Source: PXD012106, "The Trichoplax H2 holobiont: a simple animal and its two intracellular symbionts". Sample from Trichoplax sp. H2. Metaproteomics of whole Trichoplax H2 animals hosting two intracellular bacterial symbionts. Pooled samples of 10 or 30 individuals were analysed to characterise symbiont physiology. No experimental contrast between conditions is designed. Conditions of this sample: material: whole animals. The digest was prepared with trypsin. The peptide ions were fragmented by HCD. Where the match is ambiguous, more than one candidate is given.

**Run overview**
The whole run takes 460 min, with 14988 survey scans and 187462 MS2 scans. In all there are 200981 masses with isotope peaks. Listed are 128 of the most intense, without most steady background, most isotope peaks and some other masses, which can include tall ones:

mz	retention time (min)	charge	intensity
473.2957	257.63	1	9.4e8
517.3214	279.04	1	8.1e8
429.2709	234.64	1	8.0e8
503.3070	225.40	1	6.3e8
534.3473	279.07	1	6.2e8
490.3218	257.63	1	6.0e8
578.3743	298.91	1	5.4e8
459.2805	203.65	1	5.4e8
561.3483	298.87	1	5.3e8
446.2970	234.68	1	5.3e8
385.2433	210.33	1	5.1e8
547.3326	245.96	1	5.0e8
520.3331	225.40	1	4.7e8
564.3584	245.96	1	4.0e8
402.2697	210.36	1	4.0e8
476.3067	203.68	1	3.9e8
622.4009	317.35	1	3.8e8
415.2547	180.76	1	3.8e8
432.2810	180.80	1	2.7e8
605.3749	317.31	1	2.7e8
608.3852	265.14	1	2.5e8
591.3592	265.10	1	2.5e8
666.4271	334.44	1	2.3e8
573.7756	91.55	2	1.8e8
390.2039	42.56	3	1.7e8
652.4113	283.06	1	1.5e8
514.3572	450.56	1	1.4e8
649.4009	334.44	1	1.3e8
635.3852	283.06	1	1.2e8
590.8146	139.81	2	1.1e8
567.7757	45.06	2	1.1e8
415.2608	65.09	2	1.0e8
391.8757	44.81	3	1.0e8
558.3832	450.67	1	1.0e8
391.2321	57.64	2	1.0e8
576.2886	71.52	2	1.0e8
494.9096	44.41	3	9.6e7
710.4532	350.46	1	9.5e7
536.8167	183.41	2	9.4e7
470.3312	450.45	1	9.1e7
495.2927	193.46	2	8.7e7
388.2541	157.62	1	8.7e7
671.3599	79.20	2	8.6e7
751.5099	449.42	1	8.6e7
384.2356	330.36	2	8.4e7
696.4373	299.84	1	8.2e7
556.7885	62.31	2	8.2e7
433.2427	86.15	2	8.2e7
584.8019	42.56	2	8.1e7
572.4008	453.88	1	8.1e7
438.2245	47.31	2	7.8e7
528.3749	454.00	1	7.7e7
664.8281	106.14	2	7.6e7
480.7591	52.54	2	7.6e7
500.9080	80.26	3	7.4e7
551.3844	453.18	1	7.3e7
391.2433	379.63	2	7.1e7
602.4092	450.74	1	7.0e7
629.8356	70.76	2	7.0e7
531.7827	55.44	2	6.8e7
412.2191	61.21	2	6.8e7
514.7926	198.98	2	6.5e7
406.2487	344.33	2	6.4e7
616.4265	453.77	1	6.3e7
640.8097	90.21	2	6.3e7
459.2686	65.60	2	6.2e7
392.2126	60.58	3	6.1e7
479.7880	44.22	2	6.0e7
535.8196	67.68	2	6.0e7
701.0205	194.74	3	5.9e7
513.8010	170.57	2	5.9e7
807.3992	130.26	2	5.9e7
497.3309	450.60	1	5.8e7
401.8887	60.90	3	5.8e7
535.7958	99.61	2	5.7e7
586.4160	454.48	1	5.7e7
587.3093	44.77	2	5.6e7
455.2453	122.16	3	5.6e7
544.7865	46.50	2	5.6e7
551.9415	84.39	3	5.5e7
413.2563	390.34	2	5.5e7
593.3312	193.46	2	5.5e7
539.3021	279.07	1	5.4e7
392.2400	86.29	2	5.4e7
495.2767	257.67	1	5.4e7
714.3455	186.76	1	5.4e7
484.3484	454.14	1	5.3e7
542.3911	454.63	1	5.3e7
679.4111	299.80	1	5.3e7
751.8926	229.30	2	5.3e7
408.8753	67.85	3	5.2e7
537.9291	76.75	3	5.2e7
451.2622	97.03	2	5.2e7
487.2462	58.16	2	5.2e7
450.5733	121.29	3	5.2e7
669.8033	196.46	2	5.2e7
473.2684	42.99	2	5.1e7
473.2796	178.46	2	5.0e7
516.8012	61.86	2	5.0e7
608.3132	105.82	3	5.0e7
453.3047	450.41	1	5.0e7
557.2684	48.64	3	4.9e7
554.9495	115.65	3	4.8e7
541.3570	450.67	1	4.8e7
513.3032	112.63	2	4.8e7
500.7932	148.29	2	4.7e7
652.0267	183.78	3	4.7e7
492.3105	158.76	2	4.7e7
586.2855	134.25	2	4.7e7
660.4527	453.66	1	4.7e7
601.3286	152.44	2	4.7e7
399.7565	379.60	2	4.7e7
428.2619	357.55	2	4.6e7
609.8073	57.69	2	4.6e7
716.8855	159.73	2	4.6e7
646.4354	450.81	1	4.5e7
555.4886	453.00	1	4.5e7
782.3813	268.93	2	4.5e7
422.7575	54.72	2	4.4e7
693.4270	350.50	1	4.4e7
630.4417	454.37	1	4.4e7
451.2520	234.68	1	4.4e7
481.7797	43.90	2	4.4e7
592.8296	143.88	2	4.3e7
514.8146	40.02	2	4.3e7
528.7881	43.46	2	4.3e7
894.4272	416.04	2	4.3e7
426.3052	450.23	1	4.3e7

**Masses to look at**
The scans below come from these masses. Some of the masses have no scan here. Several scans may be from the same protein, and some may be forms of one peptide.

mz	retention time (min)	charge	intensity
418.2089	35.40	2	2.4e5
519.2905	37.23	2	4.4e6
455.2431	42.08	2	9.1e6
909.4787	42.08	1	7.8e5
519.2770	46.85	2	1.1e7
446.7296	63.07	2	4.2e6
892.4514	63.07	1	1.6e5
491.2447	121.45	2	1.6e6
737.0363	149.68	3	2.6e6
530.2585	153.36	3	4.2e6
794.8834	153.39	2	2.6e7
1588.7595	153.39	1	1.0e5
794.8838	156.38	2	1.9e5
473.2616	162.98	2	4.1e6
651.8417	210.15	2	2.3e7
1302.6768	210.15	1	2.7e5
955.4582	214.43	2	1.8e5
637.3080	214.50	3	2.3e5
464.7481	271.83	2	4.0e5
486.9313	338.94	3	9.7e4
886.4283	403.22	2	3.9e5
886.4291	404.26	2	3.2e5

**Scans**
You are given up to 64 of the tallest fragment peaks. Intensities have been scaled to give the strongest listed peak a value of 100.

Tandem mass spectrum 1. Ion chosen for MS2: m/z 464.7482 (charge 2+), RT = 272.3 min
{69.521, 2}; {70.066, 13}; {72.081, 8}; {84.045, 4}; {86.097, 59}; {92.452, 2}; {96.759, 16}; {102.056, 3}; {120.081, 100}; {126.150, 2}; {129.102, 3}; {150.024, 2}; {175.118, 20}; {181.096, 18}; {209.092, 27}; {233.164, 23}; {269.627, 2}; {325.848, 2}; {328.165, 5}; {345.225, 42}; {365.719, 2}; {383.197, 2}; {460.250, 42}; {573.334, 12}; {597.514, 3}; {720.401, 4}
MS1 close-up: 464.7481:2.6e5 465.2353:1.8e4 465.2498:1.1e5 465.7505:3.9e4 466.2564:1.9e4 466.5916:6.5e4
Top hit: [Gln->pyro-Glu]-QPFLDGLR
P(correct): 0.99
Source protein: Aminopeptidase (TRIADDRAFT_63531, B3RHX6, Trichoplax adhaerens)
Explained peaks:
imm. P: 70.066
a1: 84.045
imm. L/I: 86.097
imm. F: 120.081
y1: 175.118
a2: 181.096
b2: 209.092
a3: 328.165
y3: 345.225
y4: 460.250
y5: 573.334
y6: 720.401

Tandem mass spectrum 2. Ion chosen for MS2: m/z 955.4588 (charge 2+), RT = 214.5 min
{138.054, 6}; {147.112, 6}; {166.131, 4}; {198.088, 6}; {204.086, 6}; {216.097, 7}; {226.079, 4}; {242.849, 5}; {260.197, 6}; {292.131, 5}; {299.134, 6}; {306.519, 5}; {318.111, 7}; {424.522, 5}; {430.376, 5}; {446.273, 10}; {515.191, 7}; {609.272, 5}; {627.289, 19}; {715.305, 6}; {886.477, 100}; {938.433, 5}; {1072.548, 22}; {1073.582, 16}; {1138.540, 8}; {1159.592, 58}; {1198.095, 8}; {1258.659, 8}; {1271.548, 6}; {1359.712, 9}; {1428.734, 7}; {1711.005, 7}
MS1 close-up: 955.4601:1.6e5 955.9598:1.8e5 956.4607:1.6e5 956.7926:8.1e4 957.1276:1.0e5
Top hit: TSQSM[Oxidation]TVSWPQNTWIK
P(correct): 0.99
Source protein: Aminopeptidase (TRIADDRAFT_63531, B3RHX6, Trichoplax adhaerens)
Explained peaks:
y1: 147.112
internal SQ-H2O: 198.088
internal SQ: 216.097
y2: 260.197
b3-H2O: 299.134
y3: 446.273
internal PQNTW: 627.289
y7: 886.477
y8: 1072.548
y9: 1159.592
y10: 1258.659
y11: 1359.712

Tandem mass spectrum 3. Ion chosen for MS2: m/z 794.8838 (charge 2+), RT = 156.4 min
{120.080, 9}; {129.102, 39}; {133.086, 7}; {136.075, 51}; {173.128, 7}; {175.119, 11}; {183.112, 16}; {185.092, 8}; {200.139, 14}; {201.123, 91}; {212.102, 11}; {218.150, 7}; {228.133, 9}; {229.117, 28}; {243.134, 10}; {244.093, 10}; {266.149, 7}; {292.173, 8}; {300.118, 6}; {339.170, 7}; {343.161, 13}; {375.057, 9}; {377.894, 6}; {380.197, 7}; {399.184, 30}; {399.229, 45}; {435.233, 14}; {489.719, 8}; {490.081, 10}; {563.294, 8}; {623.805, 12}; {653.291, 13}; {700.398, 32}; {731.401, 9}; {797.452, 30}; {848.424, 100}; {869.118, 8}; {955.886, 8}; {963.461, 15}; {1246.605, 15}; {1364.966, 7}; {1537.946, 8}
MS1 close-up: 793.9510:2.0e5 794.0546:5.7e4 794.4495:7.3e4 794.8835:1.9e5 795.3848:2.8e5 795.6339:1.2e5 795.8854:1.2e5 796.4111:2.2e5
Top hit: DLNPSVDPSTQPYR
P(correct): 0.99
Source protein: Aminopeptidase (TRIADDRAFT_63531, B3RHX6, Trichoplax adhaerens)
Explained peaks:
imm. Y: 136.075
y1: 175.119
internal PS: 185.092
internal LN-CO: 200.139
a2: 201.123
internal NP: 212.102
internal LN: 228.133
b2: 229.117
internal DPS: 300.118
b3: 343.161
internal PSVD: 399.184
y3: 435.233
y4: 563.294
y11++: 623.805
y7: 848.424
y8: 963.461
y11: 1246.605

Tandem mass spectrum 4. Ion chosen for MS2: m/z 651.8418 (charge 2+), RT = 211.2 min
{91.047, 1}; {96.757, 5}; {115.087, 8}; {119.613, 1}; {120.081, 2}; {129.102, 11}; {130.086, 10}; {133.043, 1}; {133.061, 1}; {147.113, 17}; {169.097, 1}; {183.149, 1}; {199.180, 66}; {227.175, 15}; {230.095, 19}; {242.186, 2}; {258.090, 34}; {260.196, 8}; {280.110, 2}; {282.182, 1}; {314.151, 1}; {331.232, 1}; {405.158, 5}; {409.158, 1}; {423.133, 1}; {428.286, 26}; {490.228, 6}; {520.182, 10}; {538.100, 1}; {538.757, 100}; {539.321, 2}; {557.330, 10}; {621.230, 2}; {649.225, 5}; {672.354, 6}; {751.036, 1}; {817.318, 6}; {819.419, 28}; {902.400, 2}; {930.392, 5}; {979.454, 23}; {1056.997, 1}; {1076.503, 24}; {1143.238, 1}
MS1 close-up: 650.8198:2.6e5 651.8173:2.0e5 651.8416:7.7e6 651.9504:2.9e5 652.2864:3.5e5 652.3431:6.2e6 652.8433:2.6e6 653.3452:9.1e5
Top hit: IIPC[Carbamidomethyl]FDEPALK
P(correct): 0.99
Source protein: Aminopeptidase (TRIADDRAFT_63531, B3RHX6, Trichoplax adhaerens)
Explained peaks:
imm. F: 120.081
y1-H2O: 129.102
y1-NH3: 130.086
imm. C(cam): 133.043
y1: 147.113
internal PA: 169.097
a2: 199.180
b2: 227.175
internal PC[Carbamidomethyl]-CO: 230.095
y2-H2O: 242.186
internal PC[Carbamidomethyl]: 258.090
y2: 260.196
internal PAL: 282.182
y3: 331.232
internal PC[Carbamidomethyl]F: 405.158
internal C[Carbamidomethyl]FD: 423.133
y4: 428.286
y8++: 490.228
internal PC[Carbamidomethyl]FD: 520.182
y9++: 538.757
y5-H2O: 539.321
y5: 557.330
internal PC[Carbamidomethyl]FDE: 649.225
y6: 672.354
y7: 819.419
y8: 979.454
y9: 1076.503

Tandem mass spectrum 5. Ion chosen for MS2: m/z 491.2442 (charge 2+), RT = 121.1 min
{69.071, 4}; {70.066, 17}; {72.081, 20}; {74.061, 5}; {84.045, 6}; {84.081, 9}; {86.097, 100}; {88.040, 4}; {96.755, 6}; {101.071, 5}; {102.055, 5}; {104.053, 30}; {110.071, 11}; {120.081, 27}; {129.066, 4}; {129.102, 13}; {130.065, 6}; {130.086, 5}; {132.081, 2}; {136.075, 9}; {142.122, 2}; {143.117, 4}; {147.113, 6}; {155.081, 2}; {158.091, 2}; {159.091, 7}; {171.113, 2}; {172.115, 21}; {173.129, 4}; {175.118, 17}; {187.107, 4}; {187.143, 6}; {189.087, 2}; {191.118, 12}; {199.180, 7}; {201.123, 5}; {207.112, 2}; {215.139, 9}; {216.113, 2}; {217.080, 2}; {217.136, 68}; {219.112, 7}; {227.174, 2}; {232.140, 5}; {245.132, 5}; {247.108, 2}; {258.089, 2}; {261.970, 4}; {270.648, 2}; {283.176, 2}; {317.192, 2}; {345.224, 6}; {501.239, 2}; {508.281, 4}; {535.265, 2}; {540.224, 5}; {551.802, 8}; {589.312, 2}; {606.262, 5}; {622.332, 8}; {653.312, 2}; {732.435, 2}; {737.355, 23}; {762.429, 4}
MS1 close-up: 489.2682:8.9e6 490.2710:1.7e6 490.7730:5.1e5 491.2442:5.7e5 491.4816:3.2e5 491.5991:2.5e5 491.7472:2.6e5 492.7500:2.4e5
Top hit: MIDNYLGR
P(correct): 0.99
Source protein: Aminopeptidase (TRIADDRAFT_63531, B3RHX6, Trichoplax adhaerens)
Explained peaks:
imm. L/I: 86.097
imm. D: 88.040
imm. M: 104.053
imm. Y: 136.075
internal LG-CO: 143.117
y1-NH3: 158.091
internal LG: 171.113
y1: 175.118
a2: 217.136
y2: 232.140
b2: 245.132
y3: 345.224
y5: 622.332
y6: 737.355

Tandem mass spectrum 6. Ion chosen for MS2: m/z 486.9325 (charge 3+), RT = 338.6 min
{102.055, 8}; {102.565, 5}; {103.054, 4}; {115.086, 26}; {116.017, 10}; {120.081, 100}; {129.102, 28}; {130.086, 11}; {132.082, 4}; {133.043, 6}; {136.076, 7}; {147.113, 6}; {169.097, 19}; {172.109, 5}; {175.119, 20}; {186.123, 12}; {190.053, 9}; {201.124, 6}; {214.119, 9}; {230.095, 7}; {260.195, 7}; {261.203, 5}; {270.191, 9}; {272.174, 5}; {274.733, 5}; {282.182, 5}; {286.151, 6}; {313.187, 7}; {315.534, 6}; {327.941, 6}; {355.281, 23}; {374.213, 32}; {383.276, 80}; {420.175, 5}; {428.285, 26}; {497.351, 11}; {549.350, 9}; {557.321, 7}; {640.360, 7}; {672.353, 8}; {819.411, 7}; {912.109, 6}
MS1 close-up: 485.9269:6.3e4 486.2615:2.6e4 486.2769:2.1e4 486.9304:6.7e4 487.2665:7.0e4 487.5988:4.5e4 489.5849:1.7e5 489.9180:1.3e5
Relative to scan 4, this peptide measures about 156.11 Da heavier. The peaks in common include that scan's y1, y2, y4, y5, y6 and y7. Shifted by that mass: scan 4's b2 to 383.276 (b3 here).
Top hit: RIIPC[Carbamidomethyl]FDEPALK
P(correct): 0.99
Source protein: Aminopeptidase (TRIADDRAFT_63531, B3RHX6, Trichoplax adhaerens)
Explained peaks:
imm. E: 102.055
imm. F: 120.081
y1-H2O: 129.102
y1-NH3: 130.086
imm. C(cam): 133.043
y1: 147.113
internal PA: 169.097
y2: 260.195
b2: 270.191
internal PAL: 282.182
a3: 355.281
b3: 383.276
y4: 428.285
y5: 557.321
b5: 640.360
y6: 672.353
y7: 819.411

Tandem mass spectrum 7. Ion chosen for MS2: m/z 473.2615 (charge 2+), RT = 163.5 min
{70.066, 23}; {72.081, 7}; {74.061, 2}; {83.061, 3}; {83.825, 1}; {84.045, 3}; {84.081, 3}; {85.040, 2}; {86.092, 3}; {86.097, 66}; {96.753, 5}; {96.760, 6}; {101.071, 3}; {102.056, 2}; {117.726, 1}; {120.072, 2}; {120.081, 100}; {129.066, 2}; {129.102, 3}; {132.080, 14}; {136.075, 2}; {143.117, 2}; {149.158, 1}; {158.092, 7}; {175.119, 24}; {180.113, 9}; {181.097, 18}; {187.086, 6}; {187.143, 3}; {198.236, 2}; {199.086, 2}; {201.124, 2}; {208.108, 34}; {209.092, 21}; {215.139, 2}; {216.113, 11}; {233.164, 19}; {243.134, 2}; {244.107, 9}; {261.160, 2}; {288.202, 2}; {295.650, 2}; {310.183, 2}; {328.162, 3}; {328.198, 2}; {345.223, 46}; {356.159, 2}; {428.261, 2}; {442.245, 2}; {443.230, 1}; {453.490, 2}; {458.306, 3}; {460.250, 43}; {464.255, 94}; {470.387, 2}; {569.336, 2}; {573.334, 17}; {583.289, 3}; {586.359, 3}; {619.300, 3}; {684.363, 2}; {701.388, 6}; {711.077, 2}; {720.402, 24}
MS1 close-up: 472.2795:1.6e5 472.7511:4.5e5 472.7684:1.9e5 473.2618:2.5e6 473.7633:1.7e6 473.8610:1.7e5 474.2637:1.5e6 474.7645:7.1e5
Against scan 1, this peptide measures about 17.03 Da heavier. Shared peaks include scan 1's y1, y3, y4, y5 and y6.
Top hit: QPFLDGLR
P(correct): 0.99
Source protein: Aminopeptidase (TRIADDRAFT_63531, B3RHX6, Trichoplax adhaerens)
Explained peaks:
imm. P: 70.066
imm. Q-NH3: 84.045
imm. L/I: 86.097
a1: 101.071
imm. F: 120.081
y1-NH3: 158.092
y1: 175.119
b2-H2O: 208.108
b2-NH3: 209.092
internal FL-CO: 233.164
internal FL: 261.160
y2: 288.202
y3-NH3: 328.198
y3: 345.223
b3-NH3: 356.159
y4-H2O: 442.245
y4: 460.250
prec-H2O++: 464.255
y5: 573.334
b5-H2O: 583.289
y6: 720.402

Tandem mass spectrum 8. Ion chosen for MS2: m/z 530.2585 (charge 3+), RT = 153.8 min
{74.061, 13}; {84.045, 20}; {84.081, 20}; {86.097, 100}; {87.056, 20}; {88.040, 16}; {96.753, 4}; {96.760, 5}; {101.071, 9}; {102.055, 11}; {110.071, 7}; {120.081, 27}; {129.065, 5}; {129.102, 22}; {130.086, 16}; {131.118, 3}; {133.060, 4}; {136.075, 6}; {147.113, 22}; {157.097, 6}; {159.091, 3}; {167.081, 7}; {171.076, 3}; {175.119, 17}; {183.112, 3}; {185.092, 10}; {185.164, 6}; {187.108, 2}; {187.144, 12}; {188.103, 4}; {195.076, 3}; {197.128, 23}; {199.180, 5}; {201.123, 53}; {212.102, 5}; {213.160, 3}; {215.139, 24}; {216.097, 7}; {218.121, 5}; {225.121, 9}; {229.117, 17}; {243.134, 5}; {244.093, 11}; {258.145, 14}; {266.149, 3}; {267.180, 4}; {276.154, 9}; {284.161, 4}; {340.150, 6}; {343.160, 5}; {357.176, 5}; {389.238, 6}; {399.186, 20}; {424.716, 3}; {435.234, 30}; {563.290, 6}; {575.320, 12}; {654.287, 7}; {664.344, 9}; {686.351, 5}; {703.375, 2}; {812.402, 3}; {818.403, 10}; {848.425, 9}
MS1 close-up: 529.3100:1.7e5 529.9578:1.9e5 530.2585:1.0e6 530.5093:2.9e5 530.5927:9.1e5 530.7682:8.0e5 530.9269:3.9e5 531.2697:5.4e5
The same neutral mass as scan 3, in a different charge state, but 3 min earlier. Shared peaks include that scan's b2, b3, y1, y3, y4 and y7.
Top hit: DLNPSVDPSTQPYR
P(correct): 0.99
Source protein: Aminopeptidase (TRIADDRAFT_63531, B3RHX6, Trichoplax adhaerens)
Explained peaks:
imm. T: 74.061
imm. Q-NH3: 84.045
imm. L/I: 86.097
imm. N: 87.056
a1: 88.040
imm. Q: 101.071
imm. Y: 136.075
y1: 175.119
a2: 201.123
y3++: 218.121
b2: 229.117
internal PSV-H2O: 266.149
internal PSV: 284.161
b3: 343.160
internal PSVD: 399.186
y7++: 424.716
y3: 435.234
y4: 563.290
y5: 664.344
y7: 848.425

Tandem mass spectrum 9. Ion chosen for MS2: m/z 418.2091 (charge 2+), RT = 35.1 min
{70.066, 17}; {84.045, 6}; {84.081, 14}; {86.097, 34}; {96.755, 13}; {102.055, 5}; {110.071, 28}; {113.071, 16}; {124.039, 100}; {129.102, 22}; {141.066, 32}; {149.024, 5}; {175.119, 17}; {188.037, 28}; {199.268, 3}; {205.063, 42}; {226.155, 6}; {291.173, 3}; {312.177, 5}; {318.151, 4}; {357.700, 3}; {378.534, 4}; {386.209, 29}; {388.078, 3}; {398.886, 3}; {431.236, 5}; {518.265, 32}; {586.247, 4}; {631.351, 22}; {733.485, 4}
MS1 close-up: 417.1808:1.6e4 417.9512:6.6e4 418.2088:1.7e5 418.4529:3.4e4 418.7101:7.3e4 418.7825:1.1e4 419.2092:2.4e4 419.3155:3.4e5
Top hit: GM[Oxidation]LSQQR
P(correct): 0.99
Source protein: Aminopeptidase (TRIADDRAFT_63531, B3RHX6, Trichoplax adhaerens)
Explained peaks:
imm. Q-NH3: 84.045
imm. L/I: 86.097
b2-CH4SO: 141.066
y1: 175.119
b2: 205.063
b3: 318.151
prec-CH4SO++: 386.209
y3: 431.236
y4: 518.265
y5: 631.351

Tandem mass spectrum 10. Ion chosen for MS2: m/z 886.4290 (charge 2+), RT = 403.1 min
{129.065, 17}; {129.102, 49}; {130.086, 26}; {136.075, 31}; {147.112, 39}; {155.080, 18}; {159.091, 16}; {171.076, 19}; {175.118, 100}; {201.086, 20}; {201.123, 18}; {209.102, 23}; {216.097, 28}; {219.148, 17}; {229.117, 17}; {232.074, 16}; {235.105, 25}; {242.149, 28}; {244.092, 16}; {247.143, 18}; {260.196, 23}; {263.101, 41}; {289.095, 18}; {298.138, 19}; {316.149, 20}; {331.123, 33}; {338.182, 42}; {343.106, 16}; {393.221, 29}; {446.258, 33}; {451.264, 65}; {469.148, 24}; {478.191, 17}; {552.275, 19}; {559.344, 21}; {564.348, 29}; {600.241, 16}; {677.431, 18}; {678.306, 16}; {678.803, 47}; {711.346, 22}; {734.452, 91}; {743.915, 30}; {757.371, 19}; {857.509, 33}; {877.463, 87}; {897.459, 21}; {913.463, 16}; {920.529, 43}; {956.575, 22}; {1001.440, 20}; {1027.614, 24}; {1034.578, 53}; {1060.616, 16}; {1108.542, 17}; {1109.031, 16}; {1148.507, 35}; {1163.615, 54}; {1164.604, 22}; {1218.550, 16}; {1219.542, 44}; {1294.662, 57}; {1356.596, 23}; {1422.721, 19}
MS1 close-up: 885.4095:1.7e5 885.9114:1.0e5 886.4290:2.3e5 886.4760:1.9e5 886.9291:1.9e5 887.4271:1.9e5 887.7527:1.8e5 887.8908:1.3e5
Top hit: FDSGAMENWGLILYR
P(correct): 0.99
Source protein: Aminopeptidase (TRIADDRAFT_63531, B3RHX6, Trichoplax adhaerens)
Explained peaks:
imm. Y: 136.075
imm. W: 159.091
y1: 175.118
internal SGA: 216.097
a2: 235.105
b2: 263.101
internal DSGA: 331.123
y2: 338.182
y3: 451.264
b5: 478.191
y4: 564.348
y5: 677.431
y6: 734.452
y7: 920.529
y8: 1034.578
y9: 1163.615
y10: 1294.662
y12: 1422.721
Probable second peptide in the scan: QC[Carbamidomethyl]ASGLQAVANIIGEIK (2+, m/z 886.47): y1 147.112, y2 260.196, b2 289.095, y4 446.258, y5 559.344, y8 857.509, y9 956.575, y10 1027.614

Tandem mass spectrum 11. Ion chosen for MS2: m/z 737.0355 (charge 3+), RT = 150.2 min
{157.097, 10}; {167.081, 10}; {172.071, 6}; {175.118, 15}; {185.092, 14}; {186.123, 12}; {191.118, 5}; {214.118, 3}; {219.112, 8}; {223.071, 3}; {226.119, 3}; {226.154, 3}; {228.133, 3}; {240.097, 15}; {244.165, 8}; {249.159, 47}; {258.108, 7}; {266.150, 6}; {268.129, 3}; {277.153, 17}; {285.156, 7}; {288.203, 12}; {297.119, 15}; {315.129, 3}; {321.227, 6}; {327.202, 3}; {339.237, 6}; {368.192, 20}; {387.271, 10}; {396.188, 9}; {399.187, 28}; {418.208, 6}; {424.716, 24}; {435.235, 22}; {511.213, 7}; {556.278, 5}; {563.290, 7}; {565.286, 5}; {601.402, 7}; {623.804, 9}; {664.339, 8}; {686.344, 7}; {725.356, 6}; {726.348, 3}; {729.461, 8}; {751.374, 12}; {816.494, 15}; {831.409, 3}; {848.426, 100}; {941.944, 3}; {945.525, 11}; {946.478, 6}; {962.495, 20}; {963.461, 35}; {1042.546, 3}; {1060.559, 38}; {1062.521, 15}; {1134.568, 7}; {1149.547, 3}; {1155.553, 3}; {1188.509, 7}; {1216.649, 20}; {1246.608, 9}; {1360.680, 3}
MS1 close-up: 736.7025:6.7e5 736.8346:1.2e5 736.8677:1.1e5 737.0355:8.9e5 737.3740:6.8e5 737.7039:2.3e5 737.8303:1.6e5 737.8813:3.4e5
Top hit: YLTNKDLNPSVDPSTQPYR picked at isotope +1
P(correct): 0.99
Source protein: Aminopeptidase (TRIADDRAFT_63531, B3RHX6, Trichoplax adhaerens)
Explained peaks:
internal PS-CO: 157.097
internal PS-H2O: 167.081
y1: 175.118
internal PS: 185.092
internal QP: 226.119
internal LN: 228.133
a2: 249.159
b2: 277.153
b6++: 368.192
internal PSVD: 399.187
y3-NH3: 418.208
y7++: 424.716
y3: 435.235
y4: 563.290
b10-NH3++: 565.286
y11++: 623.804
y5: 664.339
y6: 751.374
b7-NH3: 831.409
y7: 848.426
b8: 962.495
y8: 963.461
y9: 1062.521
y10: 1149.547
y11: 1246.608
b12: 1360.680

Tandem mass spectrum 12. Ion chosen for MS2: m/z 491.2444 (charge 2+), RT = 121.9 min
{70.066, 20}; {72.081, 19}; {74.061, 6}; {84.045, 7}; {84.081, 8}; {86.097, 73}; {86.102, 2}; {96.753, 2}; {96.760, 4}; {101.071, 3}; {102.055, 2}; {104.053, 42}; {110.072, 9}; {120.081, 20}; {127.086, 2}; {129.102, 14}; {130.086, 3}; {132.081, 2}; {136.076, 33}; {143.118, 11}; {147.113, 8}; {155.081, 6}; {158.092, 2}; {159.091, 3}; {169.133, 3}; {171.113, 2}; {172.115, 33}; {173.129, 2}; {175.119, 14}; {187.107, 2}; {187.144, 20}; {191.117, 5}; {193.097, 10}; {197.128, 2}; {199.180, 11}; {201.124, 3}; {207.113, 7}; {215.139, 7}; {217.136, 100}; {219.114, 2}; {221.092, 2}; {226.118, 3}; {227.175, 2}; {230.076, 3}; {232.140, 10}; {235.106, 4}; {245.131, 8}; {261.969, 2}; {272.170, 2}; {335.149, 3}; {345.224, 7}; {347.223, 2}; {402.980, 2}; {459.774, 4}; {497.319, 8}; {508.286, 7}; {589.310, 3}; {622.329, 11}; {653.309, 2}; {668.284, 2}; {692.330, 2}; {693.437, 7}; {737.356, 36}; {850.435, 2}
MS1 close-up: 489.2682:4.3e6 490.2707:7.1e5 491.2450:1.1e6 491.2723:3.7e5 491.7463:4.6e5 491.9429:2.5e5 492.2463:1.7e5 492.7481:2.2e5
The same precursor as scan 5. Shared peaks include that scan's b2, y1, y2, y3, y5 and y6.
Top hit: MIDNYLGR
P(correct): 0.99
Source protein: Aminopeptidase (TRIADDRAFT_63531, B3RHX6, Trichoplax adhaerens)
Explained peaks:
imm. L/I: 86.097
imm. M: 104.053
imm. Y: 136.076
internal LG-CO: 143.118
y1-NH3: 158.092
internal LG: 171.113
y1: 175.119
a2: 217.136
internal DN: 230.076
y2: 232.140
b2: 245.131
y3: 345.224
y4: 508.286
y5: 622.329
y6: 737.356
y7: 850.435

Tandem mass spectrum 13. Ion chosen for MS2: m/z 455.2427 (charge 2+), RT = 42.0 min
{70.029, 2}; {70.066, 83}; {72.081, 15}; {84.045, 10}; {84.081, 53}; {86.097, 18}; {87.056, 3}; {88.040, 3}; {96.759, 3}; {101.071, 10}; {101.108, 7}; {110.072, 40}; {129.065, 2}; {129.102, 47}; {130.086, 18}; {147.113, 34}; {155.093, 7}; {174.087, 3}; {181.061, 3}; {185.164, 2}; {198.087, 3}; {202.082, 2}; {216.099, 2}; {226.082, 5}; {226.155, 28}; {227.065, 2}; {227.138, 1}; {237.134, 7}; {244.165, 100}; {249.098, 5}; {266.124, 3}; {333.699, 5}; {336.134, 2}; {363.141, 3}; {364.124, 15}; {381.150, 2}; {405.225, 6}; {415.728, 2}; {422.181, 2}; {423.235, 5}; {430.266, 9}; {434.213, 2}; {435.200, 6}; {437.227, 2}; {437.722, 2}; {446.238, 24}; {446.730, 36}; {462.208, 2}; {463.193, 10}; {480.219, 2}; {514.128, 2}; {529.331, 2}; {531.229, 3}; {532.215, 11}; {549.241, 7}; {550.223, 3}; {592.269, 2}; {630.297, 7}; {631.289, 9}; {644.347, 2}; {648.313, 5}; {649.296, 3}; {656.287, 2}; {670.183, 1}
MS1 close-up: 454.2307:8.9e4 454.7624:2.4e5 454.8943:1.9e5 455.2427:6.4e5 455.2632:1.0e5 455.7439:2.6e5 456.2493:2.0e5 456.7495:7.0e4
Top hit: QDHVSVPK
P(correct): 0.99
Source protein: Aminopeptidase (TRIADDRAFT_63531, B3RHX6, Trichoplax adhaerens)
Explained peaks:
imm. P: 70.066
imm. V: 72.081
imm. Q-NH3: 84.045
imm. K-NH3: 84.081
imm. D: 88.040
a1: 101.071
imm. K: 101.108
imm. H: 110.072
y1-H2O: 129.102
y1-NH3: 130.086
y1: 147.113
a2: 216.099
b2-H2O: 226.082
y2-H2O: 226.155
b2-NH3: 227.065
y2-NH3: 227.138
internal HV: 237.134
y2: 244.165
y6++: 333.699
b3-H2O: 363.141
b3-NH3: 364.124
b3: 381.150
internal HVSV: 423.235
y4: 430.266
prec-H2O++: 446.238
prec-NH3++: 446.730
b4-H2O: 462.208
b4-NH3: 463.193
b4: 480.219
y5: 529.331
b5-H2O: 549.241
b5-NH3: 550.223
b6-H2O: 648.313
b6-NH3: 649.296

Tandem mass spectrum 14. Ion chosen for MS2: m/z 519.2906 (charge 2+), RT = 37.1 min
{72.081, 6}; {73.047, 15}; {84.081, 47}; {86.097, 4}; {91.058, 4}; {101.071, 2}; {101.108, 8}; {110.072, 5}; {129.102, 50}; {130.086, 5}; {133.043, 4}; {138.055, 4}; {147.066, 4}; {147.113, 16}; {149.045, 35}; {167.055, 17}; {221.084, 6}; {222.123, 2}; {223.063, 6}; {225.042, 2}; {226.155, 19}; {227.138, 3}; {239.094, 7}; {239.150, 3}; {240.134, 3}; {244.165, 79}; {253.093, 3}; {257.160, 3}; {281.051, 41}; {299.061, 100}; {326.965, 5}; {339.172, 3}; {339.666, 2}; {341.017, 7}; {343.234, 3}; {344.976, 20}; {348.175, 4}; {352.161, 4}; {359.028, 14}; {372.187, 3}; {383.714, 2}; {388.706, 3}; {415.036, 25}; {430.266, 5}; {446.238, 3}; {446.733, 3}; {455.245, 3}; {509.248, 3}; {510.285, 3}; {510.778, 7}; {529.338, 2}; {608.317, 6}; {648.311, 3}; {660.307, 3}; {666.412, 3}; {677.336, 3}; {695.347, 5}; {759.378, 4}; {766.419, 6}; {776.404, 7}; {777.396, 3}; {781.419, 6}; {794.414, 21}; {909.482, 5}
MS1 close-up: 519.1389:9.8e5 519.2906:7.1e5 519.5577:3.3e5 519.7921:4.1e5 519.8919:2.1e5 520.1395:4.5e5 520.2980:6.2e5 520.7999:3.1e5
Compared with scan 13, this peptide measures about 128.10 Da heavier. Recurring here: scan 13's y1, y2, y4 and y5. Moved by the same mass: scan 13's b3 to 509.248 (b4 here), b4 to 608.317 (b5 here).
Top hit: KQDHVSVPK
P(correct): 0.99
Source protein: Aminopeptidase (TRIADDRAFT_63531, B3RHX6, Trichoplax adhaerens)
Explained peaks:
imm. V: 72.081
imm. K-NH3: 84.081
imm. Q: 101.071
a1: 101.108
imm. H: 110.072
y1-H2O: 129.102
y1-NH3: 130.086
y1: 147.113
y2-H2O: 226.155
y2-NH3: 227.138
b2-H2O: 239.150
b2-NH3: 240.134
y2: 244.165
b2: 257.160
b6-H2O++: 339.172
b6-NH3++: 339.666
y3: 343.234
b6++: 348.175
internal DHV: 352.161
b3: 372.187
b7-H2O++: 388.706
y4: 430.266
b8++: 446.238
y8-NH3++: 446.733
y8++: 455.245
b4: 509.248
prec-H2O++: 510.285
prec-NH3++: 510.778
y5: 529.338
b5: 608.317
b6-H2O: 677.336
b6: 695.347
a7: 766.419
b7-H2O: 776.404
b7-NH3: 777.396
y7: 781.419
b7: 794.414
y8: 909.482

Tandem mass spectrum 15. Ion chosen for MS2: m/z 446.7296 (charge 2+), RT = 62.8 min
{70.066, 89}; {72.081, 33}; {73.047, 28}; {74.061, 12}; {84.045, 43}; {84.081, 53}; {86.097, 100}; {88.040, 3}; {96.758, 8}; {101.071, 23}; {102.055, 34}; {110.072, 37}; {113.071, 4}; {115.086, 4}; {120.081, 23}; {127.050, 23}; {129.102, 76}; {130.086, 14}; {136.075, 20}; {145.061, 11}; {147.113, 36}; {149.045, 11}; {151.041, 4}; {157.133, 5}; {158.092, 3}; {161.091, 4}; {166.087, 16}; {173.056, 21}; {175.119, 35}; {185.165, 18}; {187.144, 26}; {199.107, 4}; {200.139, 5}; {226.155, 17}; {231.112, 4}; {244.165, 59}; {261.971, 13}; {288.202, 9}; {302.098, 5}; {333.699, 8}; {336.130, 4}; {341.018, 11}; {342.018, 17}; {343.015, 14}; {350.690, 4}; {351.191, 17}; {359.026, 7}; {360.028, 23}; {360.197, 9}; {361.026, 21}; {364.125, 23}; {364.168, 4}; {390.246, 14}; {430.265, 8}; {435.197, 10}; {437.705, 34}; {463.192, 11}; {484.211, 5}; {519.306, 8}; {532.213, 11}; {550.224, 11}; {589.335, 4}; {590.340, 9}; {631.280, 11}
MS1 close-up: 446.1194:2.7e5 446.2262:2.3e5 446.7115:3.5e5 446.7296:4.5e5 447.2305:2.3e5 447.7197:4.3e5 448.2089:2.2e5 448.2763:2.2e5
Against scan 13, the neutral mass is about 17.03 Da lighter. The peaks in common include that scan's y1, y2, y4 and y6++. Shifted by that mass: scan 13's b3 to 364.125, b4 to 463.192.
Top hit: [Gln->pyro-Glu]-QDHVSVPK
P(correct): 0.99
Source protein: Aminopeptidase (TRIADDRAFT_63531, B3RHX6, Trichoplax adhaerens)
Explained peaks:
imm. P: 70.066
imm. V: 72.081
a1: 84.045
imm. K-NH3: 84.081
imm. D: 88.040
imm. Q: 101.071
imm. H: 110.072
y1-H2O: 129.102
y1-NH3: 130.086
y1: 147.113
y2-H2O: 226.155
y2: 244.165
y6++: 333.699
a3: 336.130
b3: 364.125
y4: 430.265
a4: 435.197
b4: 463.192
b5-H2O: 532.213
b5: 550.224
b6-H2O: 631.280

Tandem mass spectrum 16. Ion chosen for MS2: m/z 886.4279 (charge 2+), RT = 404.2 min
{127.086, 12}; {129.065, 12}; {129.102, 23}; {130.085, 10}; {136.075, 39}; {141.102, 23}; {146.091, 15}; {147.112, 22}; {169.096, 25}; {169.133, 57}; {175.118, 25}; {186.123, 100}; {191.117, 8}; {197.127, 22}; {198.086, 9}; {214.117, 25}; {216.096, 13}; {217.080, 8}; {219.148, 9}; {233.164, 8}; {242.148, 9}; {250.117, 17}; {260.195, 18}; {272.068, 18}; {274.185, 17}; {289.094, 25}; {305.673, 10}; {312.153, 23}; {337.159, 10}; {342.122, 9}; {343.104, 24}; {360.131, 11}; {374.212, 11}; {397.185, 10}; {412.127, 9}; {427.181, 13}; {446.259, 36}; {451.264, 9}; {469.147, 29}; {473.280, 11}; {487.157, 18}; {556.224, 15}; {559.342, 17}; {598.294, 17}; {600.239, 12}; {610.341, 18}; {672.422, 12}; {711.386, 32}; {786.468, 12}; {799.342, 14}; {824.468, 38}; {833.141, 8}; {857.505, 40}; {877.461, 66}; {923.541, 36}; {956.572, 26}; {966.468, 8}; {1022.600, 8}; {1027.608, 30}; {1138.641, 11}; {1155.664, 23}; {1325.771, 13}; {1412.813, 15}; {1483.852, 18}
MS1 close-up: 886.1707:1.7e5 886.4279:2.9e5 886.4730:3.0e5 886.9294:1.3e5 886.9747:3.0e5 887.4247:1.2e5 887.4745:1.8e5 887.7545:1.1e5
Top hit: FDSGAMENWGLILYR
P(correct): 0.60
Source protein: Aminopeptidase (TRIADDRAFT_63531, B3RHX6, Trichoplax adhaerens), if the peptide is right
Explained peaks:
imm. Y: 136.075
y1: 175.118
y3: 451.264
Probable second peptide in the scan: QC[Carbamidomethyl]ASGLQAVANIIGEIK (2+, m/z 886.47): y1 147.112, y2 260.195, b2 289.094, b3 360.131, y4 446.259, y5 559.342, y7 786.468, y8 857.505, y9 956.572, y10 1027.608, y13 1325.771, y14 1412.813, y15 1483.852

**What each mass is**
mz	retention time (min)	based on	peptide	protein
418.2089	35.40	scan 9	GM[Oxidation]LSQQR	Aminopeptidase (B3RHX6)
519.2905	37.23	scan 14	KQDHVSVPK	Aminopeptidase (B3RHX6)
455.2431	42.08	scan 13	QDHVSVPK	Aminopeptidase (B3RHX6)
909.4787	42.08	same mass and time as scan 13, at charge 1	QDHVSVPK	Aminopeptidase (B3RHX6)
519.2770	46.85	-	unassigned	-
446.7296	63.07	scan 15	[Gln->pyro-Glu]-QDHVSVPK	Aminopeptidase (B3RHX6)
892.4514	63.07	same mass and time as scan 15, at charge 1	[Gln->pyro-Glu]-QDHVSVPK	Aminopeptidase (B3RHX6)
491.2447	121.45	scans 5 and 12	MIDNYLGR	Aminopeptidase (B3RHX6)
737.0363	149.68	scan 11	YLTNKDLNPSVDPSTQPYR picked at isotope +1	Aminopeptidase (B3RHX6)
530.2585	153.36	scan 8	DLNPSVDPSTQPYR	Aminopeptidase (B3RHX6)
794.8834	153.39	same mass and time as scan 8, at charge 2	DLNPSVDPSTQPYR	Aminopeptidase (B3RHX6)
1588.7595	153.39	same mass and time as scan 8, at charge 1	DLNPSVDPSTQPYR	Aminopeptidase (B3RHX6)
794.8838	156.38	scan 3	DLNPSVDPSTQPYR	Aminopeptidase (B3RHX6)
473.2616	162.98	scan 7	QPFLDGLR	Aminopeptidase (B3RHX6)
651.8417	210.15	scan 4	IIPC[Carbamidomethyl]FDEPALK	Aminopeptidase (B3RHX6)
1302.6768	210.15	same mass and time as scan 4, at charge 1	IIPC[Carbamidomethyl]FDEPALK	Aminopeptidase (B3RHX6)
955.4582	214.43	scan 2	TSQSM[Oxidation]TVSWPQNTWIK	Aminopeptidase (B3RHX6)
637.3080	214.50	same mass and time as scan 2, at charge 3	TSQSM[Oxidation]TVSWPQNTWIK	Aminopeptidase (B3RHX6)
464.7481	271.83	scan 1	[Gln->pyro-Glu]-QPFLDGLR	Aminopeptidase (B3RHX6)
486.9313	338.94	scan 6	RIIPC[Carbamidomethyl]FDEPALK	Aminopeptidase (B3RHX6)
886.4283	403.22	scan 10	FDSGAMENWGLILYR	Aminopeptidase (B3RHX6)
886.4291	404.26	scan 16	FDSGAMENWGLILYR (uncertain)	Aminopeptidase (B3RHX6), if the peptide is right

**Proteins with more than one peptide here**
- Scans 1, 2, 3, 4, 5, 6, 7, 8, 9, 10, 11, 12, 13, 14 and 15: 11 peptides of Aminopeptidase (TRIADDRAFT_63531, B3RHX6, Trichoplax adhaerens). These scans cover residues 260-271, 376-399, 515-530, 586-611 and 641-656 of its 991 residues. Scan 16 may belong here too.